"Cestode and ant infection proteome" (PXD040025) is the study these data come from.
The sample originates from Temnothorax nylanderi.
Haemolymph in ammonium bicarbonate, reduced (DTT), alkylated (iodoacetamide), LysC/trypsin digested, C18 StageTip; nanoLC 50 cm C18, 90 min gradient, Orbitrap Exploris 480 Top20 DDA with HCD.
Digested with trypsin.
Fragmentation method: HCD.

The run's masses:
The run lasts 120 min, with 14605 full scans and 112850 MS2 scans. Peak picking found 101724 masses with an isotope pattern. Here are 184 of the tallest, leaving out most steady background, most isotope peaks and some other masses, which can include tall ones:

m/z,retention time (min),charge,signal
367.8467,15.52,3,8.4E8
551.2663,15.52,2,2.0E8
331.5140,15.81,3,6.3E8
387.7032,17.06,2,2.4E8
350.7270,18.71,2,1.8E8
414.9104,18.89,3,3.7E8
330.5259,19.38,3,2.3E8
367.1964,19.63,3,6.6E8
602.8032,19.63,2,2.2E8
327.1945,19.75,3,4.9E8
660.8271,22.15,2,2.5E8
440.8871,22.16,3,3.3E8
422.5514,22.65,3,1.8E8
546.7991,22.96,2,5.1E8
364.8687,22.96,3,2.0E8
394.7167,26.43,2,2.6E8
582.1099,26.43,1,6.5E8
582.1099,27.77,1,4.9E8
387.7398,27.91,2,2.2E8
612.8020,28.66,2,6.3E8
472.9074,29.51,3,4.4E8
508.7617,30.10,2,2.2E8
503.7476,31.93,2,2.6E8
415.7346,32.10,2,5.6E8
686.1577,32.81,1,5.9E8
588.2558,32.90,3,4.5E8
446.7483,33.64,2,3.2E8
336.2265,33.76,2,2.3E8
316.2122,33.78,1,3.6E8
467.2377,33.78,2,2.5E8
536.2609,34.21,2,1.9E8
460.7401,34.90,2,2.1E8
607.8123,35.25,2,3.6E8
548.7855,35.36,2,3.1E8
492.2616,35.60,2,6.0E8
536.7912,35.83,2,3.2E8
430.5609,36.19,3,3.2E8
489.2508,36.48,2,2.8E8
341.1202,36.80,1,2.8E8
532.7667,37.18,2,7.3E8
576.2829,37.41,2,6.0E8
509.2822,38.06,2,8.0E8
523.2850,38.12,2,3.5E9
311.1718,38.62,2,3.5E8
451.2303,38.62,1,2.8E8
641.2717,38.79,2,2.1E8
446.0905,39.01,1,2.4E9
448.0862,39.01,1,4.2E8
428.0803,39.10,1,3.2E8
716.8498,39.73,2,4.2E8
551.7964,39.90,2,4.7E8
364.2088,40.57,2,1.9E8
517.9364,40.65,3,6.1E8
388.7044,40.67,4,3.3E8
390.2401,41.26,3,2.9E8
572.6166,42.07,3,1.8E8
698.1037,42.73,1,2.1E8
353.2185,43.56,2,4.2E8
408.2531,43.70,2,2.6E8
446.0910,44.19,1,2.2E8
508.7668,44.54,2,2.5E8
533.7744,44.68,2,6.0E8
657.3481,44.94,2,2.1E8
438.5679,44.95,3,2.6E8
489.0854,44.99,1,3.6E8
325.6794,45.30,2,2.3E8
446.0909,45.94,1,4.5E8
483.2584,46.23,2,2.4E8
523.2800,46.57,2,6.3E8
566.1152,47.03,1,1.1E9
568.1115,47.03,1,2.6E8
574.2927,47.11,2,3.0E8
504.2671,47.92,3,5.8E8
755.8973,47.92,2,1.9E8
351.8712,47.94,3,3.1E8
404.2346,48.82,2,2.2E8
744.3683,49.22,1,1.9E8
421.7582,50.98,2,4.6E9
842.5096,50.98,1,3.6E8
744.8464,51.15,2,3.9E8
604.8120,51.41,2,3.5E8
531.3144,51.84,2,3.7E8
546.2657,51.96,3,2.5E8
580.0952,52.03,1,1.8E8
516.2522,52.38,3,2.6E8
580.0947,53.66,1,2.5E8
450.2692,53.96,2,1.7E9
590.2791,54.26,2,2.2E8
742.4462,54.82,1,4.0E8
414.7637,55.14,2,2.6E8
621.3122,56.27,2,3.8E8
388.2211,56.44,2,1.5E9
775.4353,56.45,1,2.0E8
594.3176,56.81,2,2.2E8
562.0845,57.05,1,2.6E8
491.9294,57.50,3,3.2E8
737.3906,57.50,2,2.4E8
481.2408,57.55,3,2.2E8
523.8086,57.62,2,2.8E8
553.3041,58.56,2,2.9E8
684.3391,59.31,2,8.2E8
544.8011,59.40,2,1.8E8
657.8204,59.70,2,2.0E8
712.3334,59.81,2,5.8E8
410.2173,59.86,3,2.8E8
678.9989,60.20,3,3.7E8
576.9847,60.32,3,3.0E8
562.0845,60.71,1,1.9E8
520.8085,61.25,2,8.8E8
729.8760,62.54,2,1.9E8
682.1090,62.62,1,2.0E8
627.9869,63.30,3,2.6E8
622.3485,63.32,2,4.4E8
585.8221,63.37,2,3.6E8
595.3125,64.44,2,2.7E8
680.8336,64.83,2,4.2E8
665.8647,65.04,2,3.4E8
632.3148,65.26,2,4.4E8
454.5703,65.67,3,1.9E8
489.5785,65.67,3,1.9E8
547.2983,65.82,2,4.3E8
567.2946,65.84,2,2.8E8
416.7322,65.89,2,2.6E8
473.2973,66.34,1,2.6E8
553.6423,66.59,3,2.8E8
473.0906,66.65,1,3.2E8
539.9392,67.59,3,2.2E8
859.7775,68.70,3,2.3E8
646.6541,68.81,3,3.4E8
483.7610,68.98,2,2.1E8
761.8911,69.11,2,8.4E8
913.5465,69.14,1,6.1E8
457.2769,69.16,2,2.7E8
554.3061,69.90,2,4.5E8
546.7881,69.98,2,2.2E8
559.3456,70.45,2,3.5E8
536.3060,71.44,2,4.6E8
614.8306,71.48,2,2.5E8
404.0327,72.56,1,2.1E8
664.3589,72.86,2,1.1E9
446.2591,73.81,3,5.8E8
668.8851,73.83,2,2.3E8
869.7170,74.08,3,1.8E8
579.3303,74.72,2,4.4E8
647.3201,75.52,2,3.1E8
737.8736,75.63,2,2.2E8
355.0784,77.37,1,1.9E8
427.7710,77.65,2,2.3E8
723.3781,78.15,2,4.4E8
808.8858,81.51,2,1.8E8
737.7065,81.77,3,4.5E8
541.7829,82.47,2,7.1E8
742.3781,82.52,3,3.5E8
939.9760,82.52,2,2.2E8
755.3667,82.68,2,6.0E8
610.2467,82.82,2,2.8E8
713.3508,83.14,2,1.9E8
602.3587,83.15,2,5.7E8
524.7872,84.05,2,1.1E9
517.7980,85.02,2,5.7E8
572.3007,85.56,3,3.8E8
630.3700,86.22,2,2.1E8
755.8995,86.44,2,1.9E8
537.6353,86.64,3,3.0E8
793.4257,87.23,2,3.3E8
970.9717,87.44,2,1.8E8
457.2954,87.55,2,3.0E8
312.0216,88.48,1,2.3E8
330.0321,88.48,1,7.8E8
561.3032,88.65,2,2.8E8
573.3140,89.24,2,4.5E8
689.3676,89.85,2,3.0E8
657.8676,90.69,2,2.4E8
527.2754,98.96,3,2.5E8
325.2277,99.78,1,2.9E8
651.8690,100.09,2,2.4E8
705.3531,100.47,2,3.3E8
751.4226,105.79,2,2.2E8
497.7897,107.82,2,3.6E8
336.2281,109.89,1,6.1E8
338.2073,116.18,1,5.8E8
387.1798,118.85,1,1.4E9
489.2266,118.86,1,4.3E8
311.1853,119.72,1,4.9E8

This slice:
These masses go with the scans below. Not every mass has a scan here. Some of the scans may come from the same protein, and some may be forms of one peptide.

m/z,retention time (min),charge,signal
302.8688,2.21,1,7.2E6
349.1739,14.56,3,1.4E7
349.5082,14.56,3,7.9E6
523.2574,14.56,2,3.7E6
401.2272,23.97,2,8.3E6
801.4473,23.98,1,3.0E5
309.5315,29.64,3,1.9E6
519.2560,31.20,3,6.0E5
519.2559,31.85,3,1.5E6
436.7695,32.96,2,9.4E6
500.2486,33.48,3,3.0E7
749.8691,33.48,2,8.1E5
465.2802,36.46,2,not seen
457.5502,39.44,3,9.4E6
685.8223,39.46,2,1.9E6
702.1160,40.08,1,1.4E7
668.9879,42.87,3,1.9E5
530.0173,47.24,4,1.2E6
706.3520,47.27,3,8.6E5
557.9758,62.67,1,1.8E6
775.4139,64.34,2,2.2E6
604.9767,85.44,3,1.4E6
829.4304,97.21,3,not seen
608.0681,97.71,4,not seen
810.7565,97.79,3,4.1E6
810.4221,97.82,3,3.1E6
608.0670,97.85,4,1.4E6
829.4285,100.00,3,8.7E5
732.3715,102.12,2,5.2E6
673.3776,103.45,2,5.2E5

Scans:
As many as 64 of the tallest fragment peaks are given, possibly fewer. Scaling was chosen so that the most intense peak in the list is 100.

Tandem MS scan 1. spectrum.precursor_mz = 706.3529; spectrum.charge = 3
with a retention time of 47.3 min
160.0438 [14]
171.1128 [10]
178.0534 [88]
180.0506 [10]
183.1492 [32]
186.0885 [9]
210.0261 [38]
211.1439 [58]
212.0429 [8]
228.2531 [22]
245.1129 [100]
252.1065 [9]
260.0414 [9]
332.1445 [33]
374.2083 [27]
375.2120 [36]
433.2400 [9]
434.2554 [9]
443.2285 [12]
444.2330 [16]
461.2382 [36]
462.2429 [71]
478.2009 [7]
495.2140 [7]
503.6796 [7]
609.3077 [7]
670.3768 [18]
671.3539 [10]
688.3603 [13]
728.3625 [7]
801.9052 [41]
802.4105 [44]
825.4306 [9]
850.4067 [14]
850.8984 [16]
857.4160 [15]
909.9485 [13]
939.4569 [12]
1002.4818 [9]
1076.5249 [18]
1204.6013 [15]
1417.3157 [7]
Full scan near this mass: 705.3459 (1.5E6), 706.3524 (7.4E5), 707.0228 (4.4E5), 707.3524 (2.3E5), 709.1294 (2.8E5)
Sequences that fit:
1. LGQSEPTSLQHNMEVYRK	high, 90%
Source protein: transketolase (LOC112468349, A0A6J1RE63, Temnothorax curvispinosus)
Explained peaks:
825.4306,y6
939.4569,y7
1076.5249,y8
1204.6013,y9
801.9052,y13++
909.9485,y15++
1002.4818,y17++
171.1128,b2
461.2382,y7-H2O++
857.4160,y14-H2O++
802.4105,y13++ isotope

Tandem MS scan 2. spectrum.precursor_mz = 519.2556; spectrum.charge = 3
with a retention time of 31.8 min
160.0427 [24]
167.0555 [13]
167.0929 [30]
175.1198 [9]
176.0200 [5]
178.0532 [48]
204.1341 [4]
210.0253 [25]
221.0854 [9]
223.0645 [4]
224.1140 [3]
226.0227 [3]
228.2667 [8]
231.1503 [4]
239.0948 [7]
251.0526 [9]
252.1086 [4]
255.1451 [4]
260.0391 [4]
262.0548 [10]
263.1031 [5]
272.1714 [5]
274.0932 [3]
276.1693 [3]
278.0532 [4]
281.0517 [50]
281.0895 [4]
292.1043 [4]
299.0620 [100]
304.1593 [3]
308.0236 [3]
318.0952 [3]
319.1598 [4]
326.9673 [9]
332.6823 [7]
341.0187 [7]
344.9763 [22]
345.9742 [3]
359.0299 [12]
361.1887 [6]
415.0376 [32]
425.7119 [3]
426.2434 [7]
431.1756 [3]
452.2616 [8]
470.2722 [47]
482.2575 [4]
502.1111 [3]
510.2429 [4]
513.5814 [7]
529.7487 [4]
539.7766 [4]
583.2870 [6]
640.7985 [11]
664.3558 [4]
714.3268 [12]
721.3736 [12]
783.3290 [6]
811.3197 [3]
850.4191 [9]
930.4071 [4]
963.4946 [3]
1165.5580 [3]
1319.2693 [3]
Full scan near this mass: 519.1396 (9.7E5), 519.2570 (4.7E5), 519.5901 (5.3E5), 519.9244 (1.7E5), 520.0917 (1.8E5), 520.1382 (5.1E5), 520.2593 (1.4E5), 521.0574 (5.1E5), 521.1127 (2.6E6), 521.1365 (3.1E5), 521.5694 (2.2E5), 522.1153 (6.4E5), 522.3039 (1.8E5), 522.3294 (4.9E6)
Sequences that fit:
1. KFDSDLEGH(cam)PTPR	high, 90%
Source protein: transketolase (LOC112468349, A0A6J1RE63, Temnothorax curvispinosus)
Explained peaks:
175.1198,y1
272.1714,y2
470.2722,y4
664.3558,y5
332.6823,y5++
721.3736,y6
361.1887,y6++
850.4191,y7
425.7119,y7++
963.4946,y8
482.2575,y8++
539.7766,y9++
1165.5580,y10
583.2870,y10++
640.7985,y11++
714.3268,y12++
276.1693,b2
255.1451,y2-NH3
452.2616,y4-H2O
513.5814,p-NH3+++
318.0952,internal DSD
431.1756,internal DSDL

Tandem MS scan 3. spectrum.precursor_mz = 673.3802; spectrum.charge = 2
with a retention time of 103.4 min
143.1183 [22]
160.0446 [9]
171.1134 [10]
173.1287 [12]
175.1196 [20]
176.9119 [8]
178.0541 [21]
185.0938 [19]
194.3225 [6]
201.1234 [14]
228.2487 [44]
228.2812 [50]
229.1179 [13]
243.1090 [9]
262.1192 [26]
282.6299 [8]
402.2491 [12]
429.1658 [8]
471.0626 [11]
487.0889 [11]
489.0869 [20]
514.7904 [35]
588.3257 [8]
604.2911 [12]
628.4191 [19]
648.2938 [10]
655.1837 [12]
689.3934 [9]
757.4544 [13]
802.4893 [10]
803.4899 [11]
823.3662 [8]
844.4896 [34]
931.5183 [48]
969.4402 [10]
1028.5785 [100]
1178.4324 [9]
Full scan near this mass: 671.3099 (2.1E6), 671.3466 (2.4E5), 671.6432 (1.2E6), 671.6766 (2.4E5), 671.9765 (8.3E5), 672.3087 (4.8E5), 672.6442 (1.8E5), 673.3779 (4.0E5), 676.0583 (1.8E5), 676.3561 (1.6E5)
Sequences that fit:
1. GLFPSSELLNLR	very high, 99%
Source protein: transketolase (LOC112468349, A0A6J1RE63, Temnothorax curvispinosus)
Explained peaks:
175.1196,y1
402.2491,y3
628.4191,y5
757.4544,y6
844.4896,y7
931.5183,y8
1028.5785,y9
514.7904,y9++
588.3257,y10++
171.1134,b2
143.1183,a2
185.0938,internal PS

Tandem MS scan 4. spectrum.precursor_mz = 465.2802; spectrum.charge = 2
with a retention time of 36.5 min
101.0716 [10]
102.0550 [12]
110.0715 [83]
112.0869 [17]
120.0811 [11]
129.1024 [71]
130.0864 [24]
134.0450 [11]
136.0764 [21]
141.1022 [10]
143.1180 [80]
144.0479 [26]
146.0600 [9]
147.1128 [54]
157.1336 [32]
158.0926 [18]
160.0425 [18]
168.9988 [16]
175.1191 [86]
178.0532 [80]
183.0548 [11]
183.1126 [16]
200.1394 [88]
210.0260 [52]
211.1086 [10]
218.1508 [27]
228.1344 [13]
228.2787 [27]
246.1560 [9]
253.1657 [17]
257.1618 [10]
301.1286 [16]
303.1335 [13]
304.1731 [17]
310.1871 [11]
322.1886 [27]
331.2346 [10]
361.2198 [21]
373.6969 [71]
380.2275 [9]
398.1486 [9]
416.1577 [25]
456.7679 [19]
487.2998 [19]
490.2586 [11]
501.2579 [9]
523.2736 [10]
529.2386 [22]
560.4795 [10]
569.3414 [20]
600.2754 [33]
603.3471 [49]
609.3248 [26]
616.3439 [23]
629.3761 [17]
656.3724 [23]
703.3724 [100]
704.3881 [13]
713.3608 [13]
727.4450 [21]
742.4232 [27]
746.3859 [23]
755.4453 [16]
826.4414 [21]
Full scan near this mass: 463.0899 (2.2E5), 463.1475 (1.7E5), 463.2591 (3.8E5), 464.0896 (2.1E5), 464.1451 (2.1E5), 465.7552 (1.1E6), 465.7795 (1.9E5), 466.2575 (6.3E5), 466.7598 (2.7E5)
Sequences that fit:
1. (cam)-LRIESVR	moderate, 80%
Source protein: transketolase (LOC112468349, A0A6J1RE63, Temnothorax curvispinosus), if the peptide is right
Explained peaks:
175.1191,y1
361.2198,y3
490.2586,y4
603.3471,y5
380.2275,y6++
569.3414,b4
656.3724,b5
755.4453,b6
158.0926,y1-NH3
257.1618,y2-NH3
742.4232,y6-NH3
310.1871,b2-NH3
143.1180,a1
727.4450,a6
456.7679,p-NH3++
102.0550,E immonium
112.0869,R-NH3 immonium

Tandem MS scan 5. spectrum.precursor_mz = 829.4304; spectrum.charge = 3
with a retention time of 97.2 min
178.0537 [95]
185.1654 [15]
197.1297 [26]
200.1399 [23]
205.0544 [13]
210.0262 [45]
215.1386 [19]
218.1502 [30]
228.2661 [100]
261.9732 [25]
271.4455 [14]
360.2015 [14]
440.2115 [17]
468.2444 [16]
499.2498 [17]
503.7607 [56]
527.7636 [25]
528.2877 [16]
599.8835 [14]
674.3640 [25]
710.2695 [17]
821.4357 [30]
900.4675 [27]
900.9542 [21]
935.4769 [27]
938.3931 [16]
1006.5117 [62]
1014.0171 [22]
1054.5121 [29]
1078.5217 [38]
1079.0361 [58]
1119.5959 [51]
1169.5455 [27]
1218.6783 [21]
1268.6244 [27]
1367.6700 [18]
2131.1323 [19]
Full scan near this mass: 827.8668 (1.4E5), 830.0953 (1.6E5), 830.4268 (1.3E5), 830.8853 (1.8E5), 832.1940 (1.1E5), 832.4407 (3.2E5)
Sequences that fit:
1. RLEAFGFNALVVDGH(cam)DVEELAK	low, 50%
2. RLEAFGFNALVVDGHDVE(cam)ELAK	very low, 10%
3. RLEAFGFNALVVDGHD(cam)VEELAK	very low, 5%
Source protein: transketolase (LOC112468349, A0A6J1RE63, Temnothorax curvispinosus), if the peptide is right
Explained peaks, taking the likeliest candidate:
218.1502,y2
499.2498,y8++
1054.5121,y9
527.7636,y9++
1169.5455,y10
1268.6244,y11
1367.6700,y12
674.3640,b6
821.4357,b7
935.4769,b8
468.2444,b8++
1006.5117,b9
503.7607,b9++
1119.5959,b10
1218.6783,b11
1014.0171,b18++
1078.5217,b19++
200.1399,y2-H2O

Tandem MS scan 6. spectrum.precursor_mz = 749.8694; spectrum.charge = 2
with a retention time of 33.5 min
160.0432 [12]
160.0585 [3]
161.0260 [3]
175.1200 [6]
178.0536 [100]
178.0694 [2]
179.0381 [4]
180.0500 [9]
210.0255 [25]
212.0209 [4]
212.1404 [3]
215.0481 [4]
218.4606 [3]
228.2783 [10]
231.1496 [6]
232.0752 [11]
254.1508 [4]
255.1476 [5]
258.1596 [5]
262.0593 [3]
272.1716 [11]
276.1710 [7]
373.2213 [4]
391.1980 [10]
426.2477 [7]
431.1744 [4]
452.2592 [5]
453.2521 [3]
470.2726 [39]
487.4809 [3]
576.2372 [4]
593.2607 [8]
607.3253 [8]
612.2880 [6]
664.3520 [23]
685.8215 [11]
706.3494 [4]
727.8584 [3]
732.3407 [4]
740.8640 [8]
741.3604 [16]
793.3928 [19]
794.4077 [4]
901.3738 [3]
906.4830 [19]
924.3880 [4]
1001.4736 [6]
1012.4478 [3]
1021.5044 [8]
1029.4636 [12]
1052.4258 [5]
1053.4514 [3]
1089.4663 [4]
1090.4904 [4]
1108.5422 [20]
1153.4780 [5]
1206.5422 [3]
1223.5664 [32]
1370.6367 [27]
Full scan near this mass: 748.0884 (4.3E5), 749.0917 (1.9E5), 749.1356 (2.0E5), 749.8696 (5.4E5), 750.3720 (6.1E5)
Relative to scan 2, this peptide measures about 57.02 Da lighter. Shared peaks include that scan's b2, y1, y2 and y4. Shifted by that mass: that scan's y5 to 607.3253, y6 to 664.3520, y7 to 793.3928, y8 to 906.4830, y10 to 1108.5422.
Sequences that fit:
1. KFDSDLEGHPTPR	very high, 99%
Source protein: transketolase (LOC112468349, A0A6J1RE63, Temnothorax curvispinosus)
Explained peaks:
175.1200,y1
272.1716,y2
373.2213,y3
470.2726,y4
607.3253,y5
664.3520,y6
793.3928,y7
906.4830,y8
1021.5044,y9
1108.5422,y10
1223.5664,y11
612.2880,y11++
1370.6367,y12
685.8215,y12++
276.1710,b2
391.1980,b3
593.2607,b5
706.3494,b6
1029.4636,b9
255.1476,y2-NH3
452.2592,y4-H2O
453.2521,y4-NH3
1206.5422,y11-NH3
258.1596,b2-H2O
576.2372,b5-NH3
1012.4478,b9-NH3
1001.4736,a9
740.8640,p-H2O++
741.3604,p-NH3++
431.1744,internal DSDL

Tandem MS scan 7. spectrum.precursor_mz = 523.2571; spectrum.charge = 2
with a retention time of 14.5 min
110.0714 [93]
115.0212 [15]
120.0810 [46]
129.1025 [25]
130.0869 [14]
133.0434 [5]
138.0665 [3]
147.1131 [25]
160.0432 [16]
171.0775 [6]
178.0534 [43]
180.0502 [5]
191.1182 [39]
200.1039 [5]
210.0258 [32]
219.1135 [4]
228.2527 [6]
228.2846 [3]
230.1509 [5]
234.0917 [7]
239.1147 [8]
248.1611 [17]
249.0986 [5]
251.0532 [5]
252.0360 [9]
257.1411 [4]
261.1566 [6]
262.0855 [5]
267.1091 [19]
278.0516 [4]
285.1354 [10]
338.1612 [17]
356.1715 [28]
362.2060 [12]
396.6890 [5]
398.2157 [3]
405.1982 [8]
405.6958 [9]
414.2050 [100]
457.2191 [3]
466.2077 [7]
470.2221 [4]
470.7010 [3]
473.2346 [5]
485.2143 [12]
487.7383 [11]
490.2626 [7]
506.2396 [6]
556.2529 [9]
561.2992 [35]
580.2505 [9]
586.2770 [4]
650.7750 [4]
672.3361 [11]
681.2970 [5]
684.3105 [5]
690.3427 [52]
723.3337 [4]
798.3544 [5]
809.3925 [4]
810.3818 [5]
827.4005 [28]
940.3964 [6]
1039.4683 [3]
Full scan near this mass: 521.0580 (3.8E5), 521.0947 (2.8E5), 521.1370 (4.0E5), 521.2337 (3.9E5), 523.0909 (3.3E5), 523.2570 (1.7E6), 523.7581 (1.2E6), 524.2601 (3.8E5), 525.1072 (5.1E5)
Sequences that fit:
1. AFHEAQNTK	very high, 99%
Source protein: transketolase (LOC112468349, A0A6J1RE63, Temnothorax curvispinosus)
Explained peaks:
147.1131,y1
248.1611,y2
362.2060,y3
490.2626,y4
561.2992,y5
690.3427,y6
827.4005,y7
414.2050,y7++
487.7383,y8++
219.1135,b2
356.1715,b3
485.2143,b4
556.2529,b5
684.3105,b6
798.3544,b7
129.1025,y1-H2O
130.0869,y1-NH3
230.1509,y2-H2O
473.2346,y4-NH3
672.3361,y6-H2O
809.3925,y7-H2O
810.3818,y7-NH3
405.1982,y7-H2O++
405.6958,y7-NH3++
338.1612,b3-H2O
191.1182,a2
457.2191,a4
200.1039,internal AQ
239.1147,internal HE-CO
249.0986,internal HE-H2O
257.1411,internal FH-CO
267.1091,internal HE
285.1354,internal FH
466.2077,internal HEAQ
110.0714,H immonium
120.0810,F immonium

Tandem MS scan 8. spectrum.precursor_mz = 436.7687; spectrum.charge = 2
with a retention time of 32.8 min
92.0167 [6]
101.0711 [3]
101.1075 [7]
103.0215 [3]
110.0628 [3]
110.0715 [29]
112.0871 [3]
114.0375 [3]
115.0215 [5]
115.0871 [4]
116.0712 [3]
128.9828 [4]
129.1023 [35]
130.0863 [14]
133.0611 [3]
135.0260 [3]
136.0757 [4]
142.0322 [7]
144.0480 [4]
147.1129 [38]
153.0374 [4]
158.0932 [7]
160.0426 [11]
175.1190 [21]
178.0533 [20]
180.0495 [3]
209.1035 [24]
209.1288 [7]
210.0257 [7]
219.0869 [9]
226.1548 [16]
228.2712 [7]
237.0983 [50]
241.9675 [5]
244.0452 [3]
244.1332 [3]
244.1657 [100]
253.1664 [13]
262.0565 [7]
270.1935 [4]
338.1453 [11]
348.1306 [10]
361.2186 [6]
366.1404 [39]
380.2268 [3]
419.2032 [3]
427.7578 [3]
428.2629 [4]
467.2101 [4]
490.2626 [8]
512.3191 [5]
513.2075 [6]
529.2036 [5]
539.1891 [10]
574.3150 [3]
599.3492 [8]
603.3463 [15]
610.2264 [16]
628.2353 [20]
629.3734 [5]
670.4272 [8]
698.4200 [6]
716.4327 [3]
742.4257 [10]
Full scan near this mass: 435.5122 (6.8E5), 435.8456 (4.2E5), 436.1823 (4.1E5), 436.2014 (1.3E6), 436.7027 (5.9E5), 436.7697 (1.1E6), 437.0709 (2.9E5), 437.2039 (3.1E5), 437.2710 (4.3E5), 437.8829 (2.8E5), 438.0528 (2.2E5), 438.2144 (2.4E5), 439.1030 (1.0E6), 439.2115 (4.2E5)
Sequences that fit:
1. LRIESVR	high, 95%
Source protein: transketolase (LOC112468349, A0A6J1RE63, Temnothorax curvispinosus)
Explained peaks:
175.1190,y1
361.2186,y3
490.2626,y4
603.3463,y5
380.2268,y6++
270.1935,b2
512.3191,b4
599.3492,b5
698.4200,b6
158.0932,y1-NH3
742.4257,y6-NH3
253.1664,b2-NH3
670.4272,a6
112.0871,R-NH3 immonium

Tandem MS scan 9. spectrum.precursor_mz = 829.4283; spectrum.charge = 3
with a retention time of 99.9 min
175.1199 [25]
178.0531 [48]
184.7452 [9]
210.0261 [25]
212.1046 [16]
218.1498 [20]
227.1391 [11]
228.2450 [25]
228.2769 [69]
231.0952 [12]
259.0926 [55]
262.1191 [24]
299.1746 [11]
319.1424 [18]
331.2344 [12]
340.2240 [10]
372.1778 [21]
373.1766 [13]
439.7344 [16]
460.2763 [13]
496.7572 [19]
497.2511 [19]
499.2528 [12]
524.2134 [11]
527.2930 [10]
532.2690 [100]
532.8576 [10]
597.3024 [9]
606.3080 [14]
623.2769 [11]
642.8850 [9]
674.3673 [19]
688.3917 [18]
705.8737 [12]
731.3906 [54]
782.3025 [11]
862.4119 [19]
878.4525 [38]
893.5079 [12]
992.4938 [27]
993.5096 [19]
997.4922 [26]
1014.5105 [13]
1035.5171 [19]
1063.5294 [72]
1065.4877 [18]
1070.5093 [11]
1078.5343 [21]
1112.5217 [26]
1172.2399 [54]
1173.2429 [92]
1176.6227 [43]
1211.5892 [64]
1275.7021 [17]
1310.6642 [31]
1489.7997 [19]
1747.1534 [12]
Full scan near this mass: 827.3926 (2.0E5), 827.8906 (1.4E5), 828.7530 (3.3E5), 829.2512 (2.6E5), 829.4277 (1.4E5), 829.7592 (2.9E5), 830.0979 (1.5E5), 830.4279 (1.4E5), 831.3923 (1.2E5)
Sequences that fit:
1. (cam)-RLEAFGFNALVVDGHDVEELAK	low, 40%
2. RLE(cam)AFGFNALVVDGHDVEELAK	very low, 20%
Source protein: transketolase (LOC112468349, A0A6J1RE63, Temnothorax curvispinosus), if the peptide is right
Explained peaks, taking the likeliest candidate:
218.1498,y2
331.2344,y3
460.2763,y4
688.3917,y6
997.4922,y9
499.2528,y9++
1112.5217,y10
1211.5892,y11
606.3080,y11++
1310.6642,y12
527.2930,b4
674.3673,b5
731.3906,b6
878.4525,b7
439.7344,b7++
992.4938,b8
496.7572,b8++
1063.5294,b9
532.2690,b9++
1176.6227,b10
1275.7021,b11
1489.7997,b13
1078.5343,b19++
597.3024,y11-H2O++
259.0926,internal EE
262.1191,internal FN
299.1746,internal NAL
319.1424,internal GFN
372.1778,internal EEL

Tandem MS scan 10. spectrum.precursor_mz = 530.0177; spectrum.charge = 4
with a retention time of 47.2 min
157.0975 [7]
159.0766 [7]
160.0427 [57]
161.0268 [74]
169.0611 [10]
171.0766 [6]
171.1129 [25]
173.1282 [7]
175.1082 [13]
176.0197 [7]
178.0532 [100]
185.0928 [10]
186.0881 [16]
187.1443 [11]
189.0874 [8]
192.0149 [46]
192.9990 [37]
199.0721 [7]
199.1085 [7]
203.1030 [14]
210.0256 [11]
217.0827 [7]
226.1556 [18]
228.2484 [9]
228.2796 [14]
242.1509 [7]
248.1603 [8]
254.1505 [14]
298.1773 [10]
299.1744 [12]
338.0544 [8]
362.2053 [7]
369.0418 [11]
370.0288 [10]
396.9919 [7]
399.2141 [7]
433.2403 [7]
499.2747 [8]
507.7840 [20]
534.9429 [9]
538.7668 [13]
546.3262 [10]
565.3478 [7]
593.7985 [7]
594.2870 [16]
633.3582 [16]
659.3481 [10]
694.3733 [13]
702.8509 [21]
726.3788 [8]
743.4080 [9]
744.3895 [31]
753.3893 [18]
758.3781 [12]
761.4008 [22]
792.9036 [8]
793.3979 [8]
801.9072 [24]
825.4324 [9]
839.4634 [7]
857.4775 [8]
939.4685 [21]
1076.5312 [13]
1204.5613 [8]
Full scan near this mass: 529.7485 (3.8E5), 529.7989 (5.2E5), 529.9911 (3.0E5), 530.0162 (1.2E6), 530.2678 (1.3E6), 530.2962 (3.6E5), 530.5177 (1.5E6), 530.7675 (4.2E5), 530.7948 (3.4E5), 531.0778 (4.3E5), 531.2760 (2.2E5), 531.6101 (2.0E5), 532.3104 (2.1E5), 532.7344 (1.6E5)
Same neutral mass as scan 1, at another charge and at about the same time. Recurring here: scan 1's b2, y6, y7, y8 and y13++.
Sequences that fit:
1. LGQSEPTSLQHNMEVYRK	very high, 99%
Source protein: transketolase (LOC112468349, A0A6J1RE63, Temnothorax curvispinosus)
Explained peaks:
565.3478,y4
825.4324,y6
939.4685,y7
1076.5312,y8
538.7668,y8++
659.3481,y10++
702.8509,y11++
753.3893,y12++
801.9072,y13++
534.9429,y13+++
171.1129,b2
299.1744,b3
593.7985,y9-H2O++
744.3895,y12-H2O++
792.9036,y13-H2O++
793.3979,y13-NH3++
594.2870,b6-H2O

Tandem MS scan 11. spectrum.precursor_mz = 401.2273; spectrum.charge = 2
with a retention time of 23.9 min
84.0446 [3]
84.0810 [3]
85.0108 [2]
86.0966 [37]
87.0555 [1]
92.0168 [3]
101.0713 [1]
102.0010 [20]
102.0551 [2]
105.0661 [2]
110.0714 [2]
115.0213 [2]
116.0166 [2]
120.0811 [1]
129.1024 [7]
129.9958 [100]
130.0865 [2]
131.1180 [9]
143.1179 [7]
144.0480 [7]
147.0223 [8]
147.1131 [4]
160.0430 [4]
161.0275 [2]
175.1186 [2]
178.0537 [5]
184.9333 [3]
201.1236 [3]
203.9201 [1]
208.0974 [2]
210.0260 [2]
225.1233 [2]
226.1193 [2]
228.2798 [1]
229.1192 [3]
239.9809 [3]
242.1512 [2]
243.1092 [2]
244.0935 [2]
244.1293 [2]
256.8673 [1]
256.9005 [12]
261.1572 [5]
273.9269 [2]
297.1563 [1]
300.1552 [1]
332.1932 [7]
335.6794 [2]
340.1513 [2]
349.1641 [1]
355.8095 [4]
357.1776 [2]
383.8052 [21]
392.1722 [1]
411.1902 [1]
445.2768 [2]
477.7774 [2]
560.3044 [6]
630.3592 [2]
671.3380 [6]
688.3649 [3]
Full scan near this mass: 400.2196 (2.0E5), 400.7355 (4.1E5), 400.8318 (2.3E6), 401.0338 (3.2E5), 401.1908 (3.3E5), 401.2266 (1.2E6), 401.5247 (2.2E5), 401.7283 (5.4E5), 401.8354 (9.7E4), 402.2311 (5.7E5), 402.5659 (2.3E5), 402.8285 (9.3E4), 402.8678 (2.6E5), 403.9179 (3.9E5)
Sequences that fit:
1. LQDIANK	very high, 99%
Source protein: transketolase (LOC112468349, A0A6J1RE63, Temnothorax curvispinosus)
Explained peaks:
147.1131,y1
261.1572,y2
332.1932,y3
445.2768,y4
560.3044,y5
688.3649,y6
242.1512,b2
357.1776,b3
129.1024,y1-H2O
130.0865,y1-NH3
244.1293,y2-NH3
671.3380,y6-NH3
335.6794,y6-H2O++
225.1233,b2-NH3
340.1513,b3-NH3
300.1552,internal DIA
84.0446,Q-NH3 immonium
84.0810,K-NH3 immonium
86.0966,L/I immonium
87.0555,N immonium
101.0713,Q immonium

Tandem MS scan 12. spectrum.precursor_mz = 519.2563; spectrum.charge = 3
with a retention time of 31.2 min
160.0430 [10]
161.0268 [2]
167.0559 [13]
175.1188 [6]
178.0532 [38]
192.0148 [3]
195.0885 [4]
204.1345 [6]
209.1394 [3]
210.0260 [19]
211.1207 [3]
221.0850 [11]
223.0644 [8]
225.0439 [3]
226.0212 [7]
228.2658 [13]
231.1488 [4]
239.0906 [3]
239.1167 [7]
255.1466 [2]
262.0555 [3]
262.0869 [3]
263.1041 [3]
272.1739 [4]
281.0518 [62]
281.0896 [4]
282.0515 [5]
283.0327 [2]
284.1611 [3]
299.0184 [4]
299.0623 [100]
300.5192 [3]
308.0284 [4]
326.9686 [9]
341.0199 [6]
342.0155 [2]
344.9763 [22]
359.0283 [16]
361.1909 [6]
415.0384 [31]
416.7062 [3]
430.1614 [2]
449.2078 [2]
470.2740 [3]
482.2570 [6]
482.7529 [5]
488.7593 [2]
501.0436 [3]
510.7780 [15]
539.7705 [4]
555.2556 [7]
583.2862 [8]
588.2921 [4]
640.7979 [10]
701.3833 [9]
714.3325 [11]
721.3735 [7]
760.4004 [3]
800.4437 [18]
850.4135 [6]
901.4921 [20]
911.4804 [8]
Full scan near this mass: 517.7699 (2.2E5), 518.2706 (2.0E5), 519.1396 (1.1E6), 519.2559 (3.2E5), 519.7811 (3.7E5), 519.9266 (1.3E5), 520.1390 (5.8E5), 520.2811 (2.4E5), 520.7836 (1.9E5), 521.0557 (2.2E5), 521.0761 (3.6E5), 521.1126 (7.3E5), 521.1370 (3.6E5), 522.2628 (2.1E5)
Sequences that fit:
1. KFDSDLEGH(cam)PTPR	low, 40%
Source protein: transketolase (LOC112468349, A0A6J1RE63, Temnothorax curvispinosus), if the peptide is right
Explained peaks:
175.1188,y1
272.1739,y2
470.2740,y4
721.3735,y6
361.1909,y6++
850.4135,y7
482.2570,y8++
539.7705,y9++
583.2862,y10++
640.7979,y11++
714.3325,y12++
255.1466,y2-NH3
416.7062,y7-H2O++

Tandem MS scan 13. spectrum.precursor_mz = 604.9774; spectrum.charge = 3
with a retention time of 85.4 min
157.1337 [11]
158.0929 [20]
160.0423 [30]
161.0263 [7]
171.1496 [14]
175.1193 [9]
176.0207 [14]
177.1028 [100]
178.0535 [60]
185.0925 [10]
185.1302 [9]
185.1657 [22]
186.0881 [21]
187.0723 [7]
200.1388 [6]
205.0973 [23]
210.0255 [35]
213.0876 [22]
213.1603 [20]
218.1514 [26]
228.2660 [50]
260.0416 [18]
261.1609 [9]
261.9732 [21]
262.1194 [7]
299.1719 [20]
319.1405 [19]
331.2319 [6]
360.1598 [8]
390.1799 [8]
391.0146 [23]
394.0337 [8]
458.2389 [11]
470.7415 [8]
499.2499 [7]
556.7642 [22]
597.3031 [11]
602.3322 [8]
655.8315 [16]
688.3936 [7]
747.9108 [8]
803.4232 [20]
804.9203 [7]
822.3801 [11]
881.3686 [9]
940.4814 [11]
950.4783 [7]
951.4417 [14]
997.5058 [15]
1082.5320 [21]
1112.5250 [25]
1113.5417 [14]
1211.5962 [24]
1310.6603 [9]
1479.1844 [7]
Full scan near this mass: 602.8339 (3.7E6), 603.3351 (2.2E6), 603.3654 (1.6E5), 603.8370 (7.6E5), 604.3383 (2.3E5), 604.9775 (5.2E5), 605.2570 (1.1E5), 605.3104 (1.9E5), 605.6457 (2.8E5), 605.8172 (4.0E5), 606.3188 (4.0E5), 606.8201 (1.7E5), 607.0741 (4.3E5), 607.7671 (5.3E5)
Sequences that fit:
1. GFNALVVDGHDVEELAK	very high, 99%
Source protein: transketolase (LOC112468349, A0A6J1RE63, Temnothorax curvispinosus)
Explained peaks:
218.1514,y2
331.2319,y3
688.3936,y6
803.4232,y7
940.4814,y8
470.7415,y8++
997.5058,y9
499.2499,y9++
1112.5250,y10
556.7642,y10++
1211.5962,y11
1310.6603,y12
655.8315,y12++
804.9203,y15++
205.0973,b2
319.1405,b3
390.1799,b4
602.3322,b6
200.1388,y2-H2O
597.3031,y11-H2O++
177.1028,a2
299.1719,internal NAL

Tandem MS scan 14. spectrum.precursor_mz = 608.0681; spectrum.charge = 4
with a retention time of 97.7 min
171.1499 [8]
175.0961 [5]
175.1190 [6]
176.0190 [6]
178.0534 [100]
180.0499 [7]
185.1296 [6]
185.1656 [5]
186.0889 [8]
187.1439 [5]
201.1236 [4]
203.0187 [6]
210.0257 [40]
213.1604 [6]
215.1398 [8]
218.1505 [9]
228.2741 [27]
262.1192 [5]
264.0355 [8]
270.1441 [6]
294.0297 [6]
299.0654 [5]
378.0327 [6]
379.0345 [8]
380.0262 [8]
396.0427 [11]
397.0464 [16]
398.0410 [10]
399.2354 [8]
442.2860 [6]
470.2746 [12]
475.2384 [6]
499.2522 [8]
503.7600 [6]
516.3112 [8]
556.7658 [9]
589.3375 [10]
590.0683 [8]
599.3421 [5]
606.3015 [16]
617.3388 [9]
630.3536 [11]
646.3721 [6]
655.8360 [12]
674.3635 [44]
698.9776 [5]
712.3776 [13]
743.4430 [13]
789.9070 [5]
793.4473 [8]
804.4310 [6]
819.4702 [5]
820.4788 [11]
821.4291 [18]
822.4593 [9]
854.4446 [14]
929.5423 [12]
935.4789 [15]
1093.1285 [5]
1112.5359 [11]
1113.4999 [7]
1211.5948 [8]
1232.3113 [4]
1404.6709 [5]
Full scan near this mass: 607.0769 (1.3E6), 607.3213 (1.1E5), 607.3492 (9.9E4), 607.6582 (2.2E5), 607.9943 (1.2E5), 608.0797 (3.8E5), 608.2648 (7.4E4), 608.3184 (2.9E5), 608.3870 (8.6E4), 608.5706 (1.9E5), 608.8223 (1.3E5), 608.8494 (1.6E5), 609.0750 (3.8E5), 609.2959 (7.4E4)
Relative to scan 13, this peptide measures about 616.33 Da heavier. Shared peaks include that scan's y2, y9++, y10, y10++, y11 and y12++. Shifted by that mass: that scan's b2 to 821.4291 (b7 here), b3 to 935.4789 (b8 here).
Sequences that fit:
1. RLEAFGFNALVVDGHDVEELAK	very high, 99%
Source protein: transketolase (LOC112468349, A0A6J1RE63, Temnothorax curvispinosus)
Explained peaks:
218.1505,y2
499.2522,y9++
1112.5359,y10
556.7658,y10++
1211.5948,y11
606.3015,y11++
655.8360,y12++
712.3776,y13++
399.2354,b3
470.2746,b4
617.3388,b5
674.3635,b6
821.4291,b7
935.4789,b8
503.7600,b9++
201.1236,y2-NH3
646.3721,a6

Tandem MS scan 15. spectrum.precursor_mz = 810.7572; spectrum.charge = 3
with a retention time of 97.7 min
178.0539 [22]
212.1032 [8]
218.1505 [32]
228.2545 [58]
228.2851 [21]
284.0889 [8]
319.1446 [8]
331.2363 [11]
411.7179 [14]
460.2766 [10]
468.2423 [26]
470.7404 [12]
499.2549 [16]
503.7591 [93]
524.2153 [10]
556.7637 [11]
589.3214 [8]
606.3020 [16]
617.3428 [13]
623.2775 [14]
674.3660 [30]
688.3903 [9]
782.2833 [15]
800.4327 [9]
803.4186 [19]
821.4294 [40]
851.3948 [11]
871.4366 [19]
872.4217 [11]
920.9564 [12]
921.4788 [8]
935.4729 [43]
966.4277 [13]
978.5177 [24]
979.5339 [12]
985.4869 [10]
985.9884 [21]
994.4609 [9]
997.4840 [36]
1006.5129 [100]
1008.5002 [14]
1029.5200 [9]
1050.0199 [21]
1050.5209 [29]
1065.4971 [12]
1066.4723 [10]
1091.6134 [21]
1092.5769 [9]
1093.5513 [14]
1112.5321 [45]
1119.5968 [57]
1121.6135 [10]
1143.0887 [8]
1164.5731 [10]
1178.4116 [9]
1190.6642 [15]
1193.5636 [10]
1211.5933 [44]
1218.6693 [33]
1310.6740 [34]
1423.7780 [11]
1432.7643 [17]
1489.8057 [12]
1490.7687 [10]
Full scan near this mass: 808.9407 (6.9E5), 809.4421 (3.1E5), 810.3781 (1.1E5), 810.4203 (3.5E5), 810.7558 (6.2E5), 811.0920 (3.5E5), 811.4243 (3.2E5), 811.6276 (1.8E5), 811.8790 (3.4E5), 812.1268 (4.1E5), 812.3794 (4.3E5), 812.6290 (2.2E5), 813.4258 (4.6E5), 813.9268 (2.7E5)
Sequences that fit:
1. RLEAFGFNALVVDGHDVEELAK with an M+1 precursor	very high, 99%
Source protein: transketolase (LOC112468349, A0A6J1RE63, Temnothorax curvispinosus)
Explained peaks:
218.1505,y2
331.2363,y3
460.2766,y4
589.3214,y5
688.3903,y6
803.4186,y7
470.7404,y8++
997.4840,y9
499.2549,y9++
1112.5321,y10
556.7637,y10++
1211.5933,y11
606.3020,y11++
1310.6740,y12
617.3428,b5
674.3660,b6
821.4294,b7
935.4729,b8
468.2423,b8++
1006.5129,b9
503.7591,b9++
1119.5968,b10
1218.6693,b11
1432.7643,b13
1489.8057,b14
871.4366,b16++
920.9564,b17++
985.4869,b18++
1050.0199,b19++
1193.5636,y11-H2O
978.5177,a9
1190.6642,a11
985.9884,b18++ isotope
1050.5209,b19++ isotope

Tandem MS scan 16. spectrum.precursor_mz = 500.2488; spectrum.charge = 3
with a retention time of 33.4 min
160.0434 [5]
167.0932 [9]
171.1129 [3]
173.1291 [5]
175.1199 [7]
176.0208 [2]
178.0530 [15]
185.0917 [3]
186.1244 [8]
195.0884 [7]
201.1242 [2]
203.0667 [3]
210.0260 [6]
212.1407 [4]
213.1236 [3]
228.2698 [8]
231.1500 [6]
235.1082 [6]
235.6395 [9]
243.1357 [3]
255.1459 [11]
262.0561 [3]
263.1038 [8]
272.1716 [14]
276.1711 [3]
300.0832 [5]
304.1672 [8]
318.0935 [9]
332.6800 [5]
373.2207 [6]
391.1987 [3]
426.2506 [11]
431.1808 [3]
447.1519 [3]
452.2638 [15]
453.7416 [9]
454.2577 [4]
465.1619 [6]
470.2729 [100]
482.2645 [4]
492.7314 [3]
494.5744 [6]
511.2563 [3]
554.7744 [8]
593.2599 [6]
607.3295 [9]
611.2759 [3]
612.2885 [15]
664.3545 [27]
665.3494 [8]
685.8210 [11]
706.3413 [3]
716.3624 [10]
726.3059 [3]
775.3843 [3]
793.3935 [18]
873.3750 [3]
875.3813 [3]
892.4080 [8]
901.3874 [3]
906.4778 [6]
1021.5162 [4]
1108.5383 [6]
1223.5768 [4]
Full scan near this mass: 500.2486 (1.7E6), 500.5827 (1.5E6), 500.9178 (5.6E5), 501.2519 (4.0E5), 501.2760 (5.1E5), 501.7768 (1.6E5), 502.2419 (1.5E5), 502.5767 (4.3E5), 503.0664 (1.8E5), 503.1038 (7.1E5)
Same neutral mass as scan 6, in a different charge state and at about the same time. The peaks in common include scan 6's y6, y7, y8, y9, y10, y11, y11++ and y12++.
Sequences that fit:
1. KFDSDLEGHPTPR	very high, 99%
Source protein: transketolase (LOC112468349, A0A6J1RE63, Temnothorax curvispinosus)
Explained peaks:
175.1199,y1
272.1716,y2
373.2207,y3
470.2729,y4
235.6395,y4++
607.3295,y5
304.1672,y5++
664.3545,y6
332.6800,y6++
793.3935,y7
906.4778,y8
453.7416,y8++
1021.5162,y9
511.2563,y9++
1108.5383,y10
554.7744,y10++
1223.5768,y11
612.2885,y11++
685.8210,y12++
276.1711,b2
391.1987,b3
593.2599,b5
706.3413,b6
892.4080,b8
255.1459,y2-NH3
452.2638,y4-H2O
775.3843,y7-H2O
875.3813,b8-NH3
494.5744,p-NH3+++
167.0932,internal GH-CO
195.0884,internal GH
203.0667,internal DS
235.1082,internal FD-CO
243.1357,internal LE
263.1038,internal FD
300.0832,internal DSD-H2O
318.0935,internal DSD
431.1808,internal DSDL
465.1619,internal FDSD

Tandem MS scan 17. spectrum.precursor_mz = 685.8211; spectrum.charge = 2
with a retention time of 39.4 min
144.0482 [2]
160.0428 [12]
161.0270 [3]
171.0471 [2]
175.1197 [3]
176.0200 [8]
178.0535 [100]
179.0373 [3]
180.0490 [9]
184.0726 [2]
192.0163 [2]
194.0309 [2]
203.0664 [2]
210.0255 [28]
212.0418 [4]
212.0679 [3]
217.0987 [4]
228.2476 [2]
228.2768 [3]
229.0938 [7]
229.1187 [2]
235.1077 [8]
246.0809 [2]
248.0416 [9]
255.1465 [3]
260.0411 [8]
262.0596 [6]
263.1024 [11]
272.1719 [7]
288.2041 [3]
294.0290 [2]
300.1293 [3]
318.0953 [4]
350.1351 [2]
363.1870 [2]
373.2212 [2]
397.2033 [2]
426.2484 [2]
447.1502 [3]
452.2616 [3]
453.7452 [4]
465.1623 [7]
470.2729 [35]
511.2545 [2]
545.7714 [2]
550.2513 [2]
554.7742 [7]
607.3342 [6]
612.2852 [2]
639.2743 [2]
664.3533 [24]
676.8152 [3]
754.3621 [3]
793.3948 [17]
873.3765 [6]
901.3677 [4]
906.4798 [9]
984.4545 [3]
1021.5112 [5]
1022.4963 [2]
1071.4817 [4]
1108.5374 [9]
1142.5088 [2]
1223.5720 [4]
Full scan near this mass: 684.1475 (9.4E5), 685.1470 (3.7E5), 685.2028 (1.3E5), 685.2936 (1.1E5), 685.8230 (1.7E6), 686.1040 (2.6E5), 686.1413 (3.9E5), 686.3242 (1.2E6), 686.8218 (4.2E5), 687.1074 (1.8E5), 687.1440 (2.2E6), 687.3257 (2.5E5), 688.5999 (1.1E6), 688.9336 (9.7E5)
Against scan 6, this peptide measures about 128.10 Da lighter. Shared peaks include that scan's y5, y6, y7, y8, y9, y10, y11 and y11++. Moved by the same mass: that scan's b3 to 263.1024 (b2 here), b5 to 465.1623 (b4 here), b9 to 901.3677 (b8 here).
Sequences that fit:
1. FDSDLEGHPTPR	very high, 99%
Source protein: transketolase (LOC112468349, A0A6J1RE63, Temnothorax curvispinosus)
Explained peaks:
175.1197,y1
272.1719,y2
373.2212,y3
470.2729,y4
607.3342,y5
664.3533,y6
793.3948,y7
397.2033,y7++
906.4798,y8
453.7452,y8++
1021.5112,y9
511.2545,y9++
1108.5374,y10
554.7742,y10++
1223.5720,y11
612.2852,y11++
263.1024,b2
350.1351,b3
465.1623,b4
901.3677,b8
255.1465,y2-NH3
452.2616,y4-H2O
545.7714,y10-H2O++
447.1502,b4-H2O
235.1077,a2
873.3765,a8
676.8152,p-H2O++
203.0664,internal DS
229.1187,internal DL
318.0953,internal DSD

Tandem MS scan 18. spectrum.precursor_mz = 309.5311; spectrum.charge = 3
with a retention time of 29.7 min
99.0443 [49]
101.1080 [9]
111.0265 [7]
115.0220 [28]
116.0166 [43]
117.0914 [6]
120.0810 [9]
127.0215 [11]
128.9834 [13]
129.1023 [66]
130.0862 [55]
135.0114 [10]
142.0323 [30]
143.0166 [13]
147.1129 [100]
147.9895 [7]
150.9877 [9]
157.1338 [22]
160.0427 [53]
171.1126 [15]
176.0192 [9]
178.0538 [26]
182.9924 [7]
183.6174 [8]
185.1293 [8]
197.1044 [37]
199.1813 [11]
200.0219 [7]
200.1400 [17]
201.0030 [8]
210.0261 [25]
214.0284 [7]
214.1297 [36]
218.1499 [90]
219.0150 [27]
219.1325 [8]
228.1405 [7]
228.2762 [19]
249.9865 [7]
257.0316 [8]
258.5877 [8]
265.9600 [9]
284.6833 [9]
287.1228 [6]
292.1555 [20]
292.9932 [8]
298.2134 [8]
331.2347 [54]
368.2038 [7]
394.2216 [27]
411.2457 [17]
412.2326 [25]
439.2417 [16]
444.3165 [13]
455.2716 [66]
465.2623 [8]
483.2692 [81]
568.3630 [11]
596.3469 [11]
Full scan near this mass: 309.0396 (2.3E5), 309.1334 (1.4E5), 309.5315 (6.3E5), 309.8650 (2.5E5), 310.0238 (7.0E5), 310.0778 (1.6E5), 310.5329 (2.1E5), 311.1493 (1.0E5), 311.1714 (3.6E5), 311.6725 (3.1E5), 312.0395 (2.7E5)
Sequences that fit:
1. GRPTAILAK	very high, 99%
Source protein: transketolase (LOC112468349, A0A6J1RE63, Temnothorax curvispinosus)
Explained peaks:
147.1129,y1
218.1499,y2
331.2347,y3
444.3165,y4
214.1297,b2
412.2326,b4
483.2692,b5
596.3469,b6
129.1023,y1-H2O
130.0862,y1-NH3
200.1400,y2-H2O
197.1044,b2-NH3
394.2216,b4-H2O
465.2623,b5-H2O
455.2716,a5
157.1338,internal AI-CO
185.1293,internal AI
298.2134,internal AIL
101.1080,K immonium

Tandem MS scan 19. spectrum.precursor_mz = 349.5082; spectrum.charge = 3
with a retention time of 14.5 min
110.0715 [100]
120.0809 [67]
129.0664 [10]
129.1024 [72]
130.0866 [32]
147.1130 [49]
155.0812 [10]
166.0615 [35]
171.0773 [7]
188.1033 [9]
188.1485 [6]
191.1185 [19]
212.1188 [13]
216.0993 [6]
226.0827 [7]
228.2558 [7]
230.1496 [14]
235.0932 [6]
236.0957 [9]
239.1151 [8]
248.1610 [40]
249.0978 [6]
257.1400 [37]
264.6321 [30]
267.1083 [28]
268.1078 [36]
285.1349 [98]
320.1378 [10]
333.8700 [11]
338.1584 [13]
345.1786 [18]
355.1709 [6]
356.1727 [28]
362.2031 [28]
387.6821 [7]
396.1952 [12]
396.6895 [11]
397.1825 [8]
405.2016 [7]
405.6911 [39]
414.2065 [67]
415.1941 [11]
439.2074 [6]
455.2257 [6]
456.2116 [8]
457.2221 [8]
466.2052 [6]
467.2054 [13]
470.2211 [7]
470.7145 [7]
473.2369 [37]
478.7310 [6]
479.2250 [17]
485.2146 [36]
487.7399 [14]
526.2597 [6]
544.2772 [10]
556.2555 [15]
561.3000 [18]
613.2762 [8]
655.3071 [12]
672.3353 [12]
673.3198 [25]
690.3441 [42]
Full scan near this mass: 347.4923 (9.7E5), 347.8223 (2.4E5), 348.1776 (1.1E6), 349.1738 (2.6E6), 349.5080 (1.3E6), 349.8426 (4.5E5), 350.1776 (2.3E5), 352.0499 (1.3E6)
Sequences that fit:
1. AFHEAQNTK with an M+1 precursor	very high, 99%
Source protein: transketolase (LOC112468349, A0A6J1RE63, Temnothorax curvispinosus)
Explained peaks:
147.1130,y1
248.1610,y2
362.2031,y3
561.3000,y5
690.3441,y6
414.2065,y7++
487.7399,y8++
356.1727,b3
485.2146,b4
556.2555,b5
129.1024,y1-H2O
130.0866,y1-NH3
230.1496,y2-H2O
345.1786,y3-NH3
473.2369,y4-NH3
544.2772,y5-NH3
672.3353,y6-H2O
673.3198,y6-NH3
405.2016,y7-H2O++
405.6911,y7-NH3++
478.7310,y8-H2O++
479.2250,y8-NH3++
338.1584,b3-H2O
467.2054,b4-H2O
191.1185,a2
457.2221,a4
188.1033,internal NT-CO
216.0993,internal NT
239.1151,internal HE-CO
249.0978,internal HE-H2O
257.1400,internal FH-CO
267.1083,internal HE
285.1349,internal FH
415.1941,internal AQNT
466.2052,internal HEAQ
110.0715,H immonium
120.0809,F immonium

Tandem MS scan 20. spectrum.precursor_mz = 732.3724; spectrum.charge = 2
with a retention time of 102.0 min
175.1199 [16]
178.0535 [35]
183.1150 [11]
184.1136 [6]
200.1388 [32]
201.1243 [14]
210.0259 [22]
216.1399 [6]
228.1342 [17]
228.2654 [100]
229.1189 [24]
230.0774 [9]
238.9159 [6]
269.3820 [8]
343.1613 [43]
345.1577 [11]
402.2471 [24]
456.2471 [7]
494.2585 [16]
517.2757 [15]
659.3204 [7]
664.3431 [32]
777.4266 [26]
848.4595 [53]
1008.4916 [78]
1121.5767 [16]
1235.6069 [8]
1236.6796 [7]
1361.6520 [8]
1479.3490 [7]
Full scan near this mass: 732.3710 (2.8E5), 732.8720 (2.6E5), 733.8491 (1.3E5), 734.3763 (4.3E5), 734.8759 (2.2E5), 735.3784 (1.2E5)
Sequences that fit:
1. LDNLC(cam)AIFDINR	very high, 99%
Source protein: transketolase (LOC112468349, A0A6J1RE63, Temnothorax curvispinosus)
Explained peaks:
175.1199,y1
402.2471,y3
517.2757,y4
664.3431,y5
777.4266,y6
848.4595,y7
1008.4916,y8
1121.5767,y9
1235.6069,y10
229.1189,b2
343.1613,b3
456.2471,b4
201.1243,a2
200.1388,internal NL-CO
228.1342,internal NL
230.0774,internal DN
345.1577,internal LC(cam)A

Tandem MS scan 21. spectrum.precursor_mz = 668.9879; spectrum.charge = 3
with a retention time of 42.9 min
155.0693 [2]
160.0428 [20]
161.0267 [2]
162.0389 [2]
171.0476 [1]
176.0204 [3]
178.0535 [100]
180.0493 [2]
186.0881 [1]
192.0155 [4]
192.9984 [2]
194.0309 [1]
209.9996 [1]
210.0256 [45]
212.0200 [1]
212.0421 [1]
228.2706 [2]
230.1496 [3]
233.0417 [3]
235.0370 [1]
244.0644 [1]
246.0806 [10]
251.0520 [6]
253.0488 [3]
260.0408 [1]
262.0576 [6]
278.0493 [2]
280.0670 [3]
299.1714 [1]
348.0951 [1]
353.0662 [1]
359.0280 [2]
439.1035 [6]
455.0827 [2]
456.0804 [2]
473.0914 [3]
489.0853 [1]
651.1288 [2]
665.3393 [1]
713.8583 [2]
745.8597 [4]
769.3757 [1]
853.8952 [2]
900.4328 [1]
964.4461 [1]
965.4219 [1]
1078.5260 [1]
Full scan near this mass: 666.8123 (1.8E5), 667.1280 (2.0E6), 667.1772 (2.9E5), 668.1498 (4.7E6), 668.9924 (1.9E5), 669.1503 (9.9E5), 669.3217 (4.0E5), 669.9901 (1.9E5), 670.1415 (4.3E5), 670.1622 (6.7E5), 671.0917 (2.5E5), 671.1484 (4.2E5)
Relative to scan 1, this peptide measures about 112.10 Da lighter. Shifted by that mass, divided by the ion's charge: that scan's y8 to 964.4461 (y7 here), y13++ to 745.8597 (y12++ here), y15++ to 853.8952 (y14++ here).
Sequences that fit:
1. LGQSEPTSLQHNM(ox)EVYR	low, 60%
Source protein: transketolase (LOC112468349, A0A6J1RE63, Temnothorax curvispinosus), if the peptide is right
Explained peaks:
964.4461,y7
745.8597,y12++
853.8952,y14++
299.1714,b3
900.4328,y7-CH4SO
713.8583,y12-CH4SO++

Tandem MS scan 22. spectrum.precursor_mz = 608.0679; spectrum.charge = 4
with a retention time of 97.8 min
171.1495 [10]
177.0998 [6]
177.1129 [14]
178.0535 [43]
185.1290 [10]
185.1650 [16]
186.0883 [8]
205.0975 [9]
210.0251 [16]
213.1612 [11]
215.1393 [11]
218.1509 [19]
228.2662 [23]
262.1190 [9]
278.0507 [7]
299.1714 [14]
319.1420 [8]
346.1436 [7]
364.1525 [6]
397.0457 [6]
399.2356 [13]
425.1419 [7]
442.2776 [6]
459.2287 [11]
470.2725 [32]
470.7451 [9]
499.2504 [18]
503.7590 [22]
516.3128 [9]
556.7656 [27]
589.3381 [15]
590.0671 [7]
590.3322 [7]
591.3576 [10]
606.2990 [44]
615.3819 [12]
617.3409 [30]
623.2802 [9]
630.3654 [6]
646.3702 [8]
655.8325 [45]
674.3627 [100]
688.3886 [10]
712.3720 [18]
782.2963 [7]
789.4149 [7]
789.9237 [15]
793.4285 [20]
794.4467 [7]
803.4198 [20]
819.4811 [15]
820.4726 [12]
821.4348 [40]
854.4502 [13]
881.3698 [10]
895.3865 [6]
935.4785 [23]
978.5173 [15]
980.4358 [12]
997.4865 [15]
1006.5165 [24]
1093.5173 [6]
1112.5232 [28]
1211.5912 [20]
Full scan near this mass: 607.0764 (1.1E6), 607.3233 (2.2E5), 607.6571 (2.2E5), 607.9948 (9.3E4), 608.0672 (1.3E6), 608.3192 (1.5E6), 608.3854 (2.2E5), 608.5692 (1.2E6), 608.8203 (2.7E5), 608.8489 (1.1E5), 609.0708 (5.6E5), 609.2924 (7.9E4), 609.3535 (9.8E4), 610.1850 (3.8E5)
Same precursor as scan 14 and at about the same time. Recurring here: scan 14's y2, y9++, y10, y10++, y11, y11++, y12++ and y13++.
Sequences that fit:
1. RLEAFGFNALVVDGHDVEELAK	very high, 99%
Source protein: transketolase (LOC112468349, A0A6J1RE63, Temnothorax curvispinosus)
Explained peaks:
218.1509,y2
688.3886,y6
803.4198,y7
470.7451,y8++
997.4865,y9
499.2504,y9++
1112.5232,y10
556.7656,y10++
1211.5912,y11
606.2990,y11++
655.8325,y12++
712.3720,y13++
399.2356,b3
470.2725,b4
617.3409,b5
674.3627,b6
821.4348,b7
935.4785,b8
1006.5165,b9
503.7590,b9++
442.2776,a4
646.3702,a6
978.5173,a9
185.1290,internal AL
185.1650,internal LV-CO
186.0883,internal NA
205.0975,internal FG
213.1612,internal LV
262.1190,internal FN
299.1714,internal NAL
319.1420,internal GFN
425.1419,internal DGHD

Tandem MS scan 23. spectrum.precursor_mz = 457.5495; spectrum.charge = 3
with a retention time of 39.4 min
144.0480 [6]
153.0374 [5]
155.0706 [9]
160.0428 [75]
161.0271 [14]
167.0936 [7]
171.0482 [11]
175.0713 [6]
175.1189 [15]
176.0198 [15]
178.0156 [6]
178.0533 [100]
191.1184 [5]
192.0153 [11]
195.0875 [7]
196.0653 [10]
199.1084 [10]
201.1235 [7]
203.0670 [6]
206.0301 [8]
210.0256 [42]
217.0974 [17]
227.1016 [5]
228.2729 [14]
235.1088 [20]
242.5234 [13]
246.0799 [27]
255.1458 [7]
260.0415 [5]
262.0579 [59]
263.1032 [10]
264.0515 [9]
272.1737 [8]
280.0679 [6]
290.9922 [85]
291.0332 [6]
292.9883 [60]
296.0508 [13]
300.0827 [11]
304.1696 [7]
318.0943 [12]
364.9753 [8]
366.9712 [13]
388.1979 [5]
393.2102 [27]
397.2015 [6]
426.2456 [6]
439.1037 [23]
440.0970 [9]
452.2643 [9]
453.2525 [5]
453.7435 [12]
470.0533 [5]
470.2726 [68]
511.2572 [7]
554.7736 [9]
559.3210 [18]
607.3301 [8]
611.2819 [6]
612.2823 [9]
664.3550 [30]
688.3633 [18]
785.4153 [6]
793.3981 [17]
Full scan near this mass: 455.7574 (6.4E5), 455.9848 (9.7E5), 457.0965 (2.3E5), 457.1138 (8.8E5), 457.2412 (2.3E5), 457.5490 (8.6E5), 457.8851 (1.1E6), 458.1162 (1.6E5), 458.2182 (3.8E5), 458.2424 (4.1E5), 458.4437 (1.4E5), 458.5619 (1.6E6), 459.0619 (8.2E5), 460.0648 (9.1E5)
The same neutral mass as scan 17, at another charge and at about the same time. The peaks in common include scan 17's y5, y6, y7, y7++, y8++, y9++, y10++ and y11++.
Sequences that fit:
1. FDSDLEGHPTPR	very high, 99%
Source protein: transketolase (LOC112468349, A0A6J1RE63, Temnothorax curvispinosus)
Explained peaks:
175.1189,y1
272.1737,y2
470.2726,y4
607.3301,y5
304.1696,y5++
664.3550,y6
793.3981,y7
397.2015,y7++
453.7435,y8++
511.2572,y9++
554.7736,y10++
612.2823,y11++
263.1032,b2
255.1458,y2-NH3
452.2643,y4-H2O
388.1979,y7-H2O++
235.1088,a2
300.0827,internal DSD-H2O
318.0943,internal DSD

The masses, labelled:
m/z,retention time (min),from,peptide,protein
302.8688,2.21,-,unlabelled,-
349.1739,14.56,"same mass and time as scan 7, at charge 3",AFHEAQNTK,transketolase (A0A6J1RE63)
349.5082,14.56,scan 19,AFHEAQNTK with an M+1 precursor,transketolase (A0A6J1RE63)
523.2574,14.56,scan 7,AFHEAQNTK,transketolase (A0A6J1RE63)
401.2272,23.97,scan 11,LQDIANK,transketolase (A0A6J1RE63)
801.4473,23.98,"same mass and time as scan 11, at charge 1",LQDIANK,transketolase (A0A6J1RE63)
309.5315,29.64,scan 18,GRPTAILAK,transketolase (A0A6J1RE63)
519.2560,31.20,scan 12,KFDSDLEGH(cam)PTPR (only a guess),"transketolase (A0A6J1RE63), if the peptide is right"
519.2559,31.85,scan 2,KFDSDLEGH(cam)PTPR,transketolase (A0A6J1RE63)
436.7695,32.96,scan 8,LRIESVR,transketolase (A0A6J1RE63)
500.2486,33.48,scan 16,KFDSDLEGHPTPR,transketolase (A0A6J1RE63)
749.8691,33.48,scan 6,KFDSDLEGHPTPR,transketolase (A0A6J1RE63)
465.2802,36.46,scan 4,(cam)-LRIESVR (uncertain),"transketolase (A0A6J1RE63), if the peptide is right"
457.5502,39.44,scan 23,FDSDLEGHPTPR,transketolase (A0A6J1RE63)
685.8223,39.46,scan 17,FDSDLEGHPTPR,transketolase (A0A6J1RE63)
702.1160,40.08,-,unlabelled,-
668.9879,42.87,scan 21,LGQSEPTSLQHNM(ox)EVYR (uncertain),"transketolase (A0A6J1RE63), if the peptide is right"
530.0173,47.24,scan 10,LGQSEPTSLQHNMEVYRK,transketolase (A0A6J1RE63)
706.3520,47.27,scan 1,LGQSEPTSLQHNMEVYRK,transketolase (A0A6J1RE63)
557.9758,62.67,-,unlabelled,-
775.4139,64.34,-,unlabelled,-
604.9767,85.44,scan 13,GFNALVVDGHDVEELAK,transketolase (A0A6J1RE63)
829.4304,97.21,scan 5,RLEAFGFNALVVDGH(cam)DVEELAK (uncertain),"transketolase (A0A6J1RE63), if the peptide is right"
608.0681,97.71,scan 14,RLEAFGFNALVVDGHDVEELAK,transketolase (A0A6J1RE63)
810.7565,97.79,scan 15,RLEAFGFNALVVDGHDVEELAK with an M+1 precursor,transketolase (A0A6J1RE63)
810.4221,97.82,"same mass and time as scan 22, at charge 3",RLEAFGFNALVVDGHDVEELAK,transketolase (A0A6J1RE63)
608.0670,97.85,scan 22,RLEAFGFNALVVDGHDVEELAK,transketolase (A0A6J1RE63)
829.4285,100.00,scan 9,(cam)-RLEAFGFNALVVDGHDVEELAK (only a guess),"transketolase (A0A6J1RE63), if the peptide is right"
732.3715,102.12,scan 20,LDNLC(cam)AIFDINR,transketolase (A0A6J1RE63)
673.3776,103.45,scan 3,GLFPSSELLNLR,transketolase (A0A6J1RE63)

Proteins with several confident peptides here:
- Scans 1, 2, 3, 6, 7, 8, 10, 11, 13, 14, 15, 16, 17, 18, 19, 20, 22 and 23: 11 peptides of transketolase (LOC112468349, A0A6J1RE63, Temnothorax curvispinosus). These scans cover residues 10-23, 85-109 and 170-239 of its 622 residues. Scans 4, 5, 9, 12 and 21 may belong here too.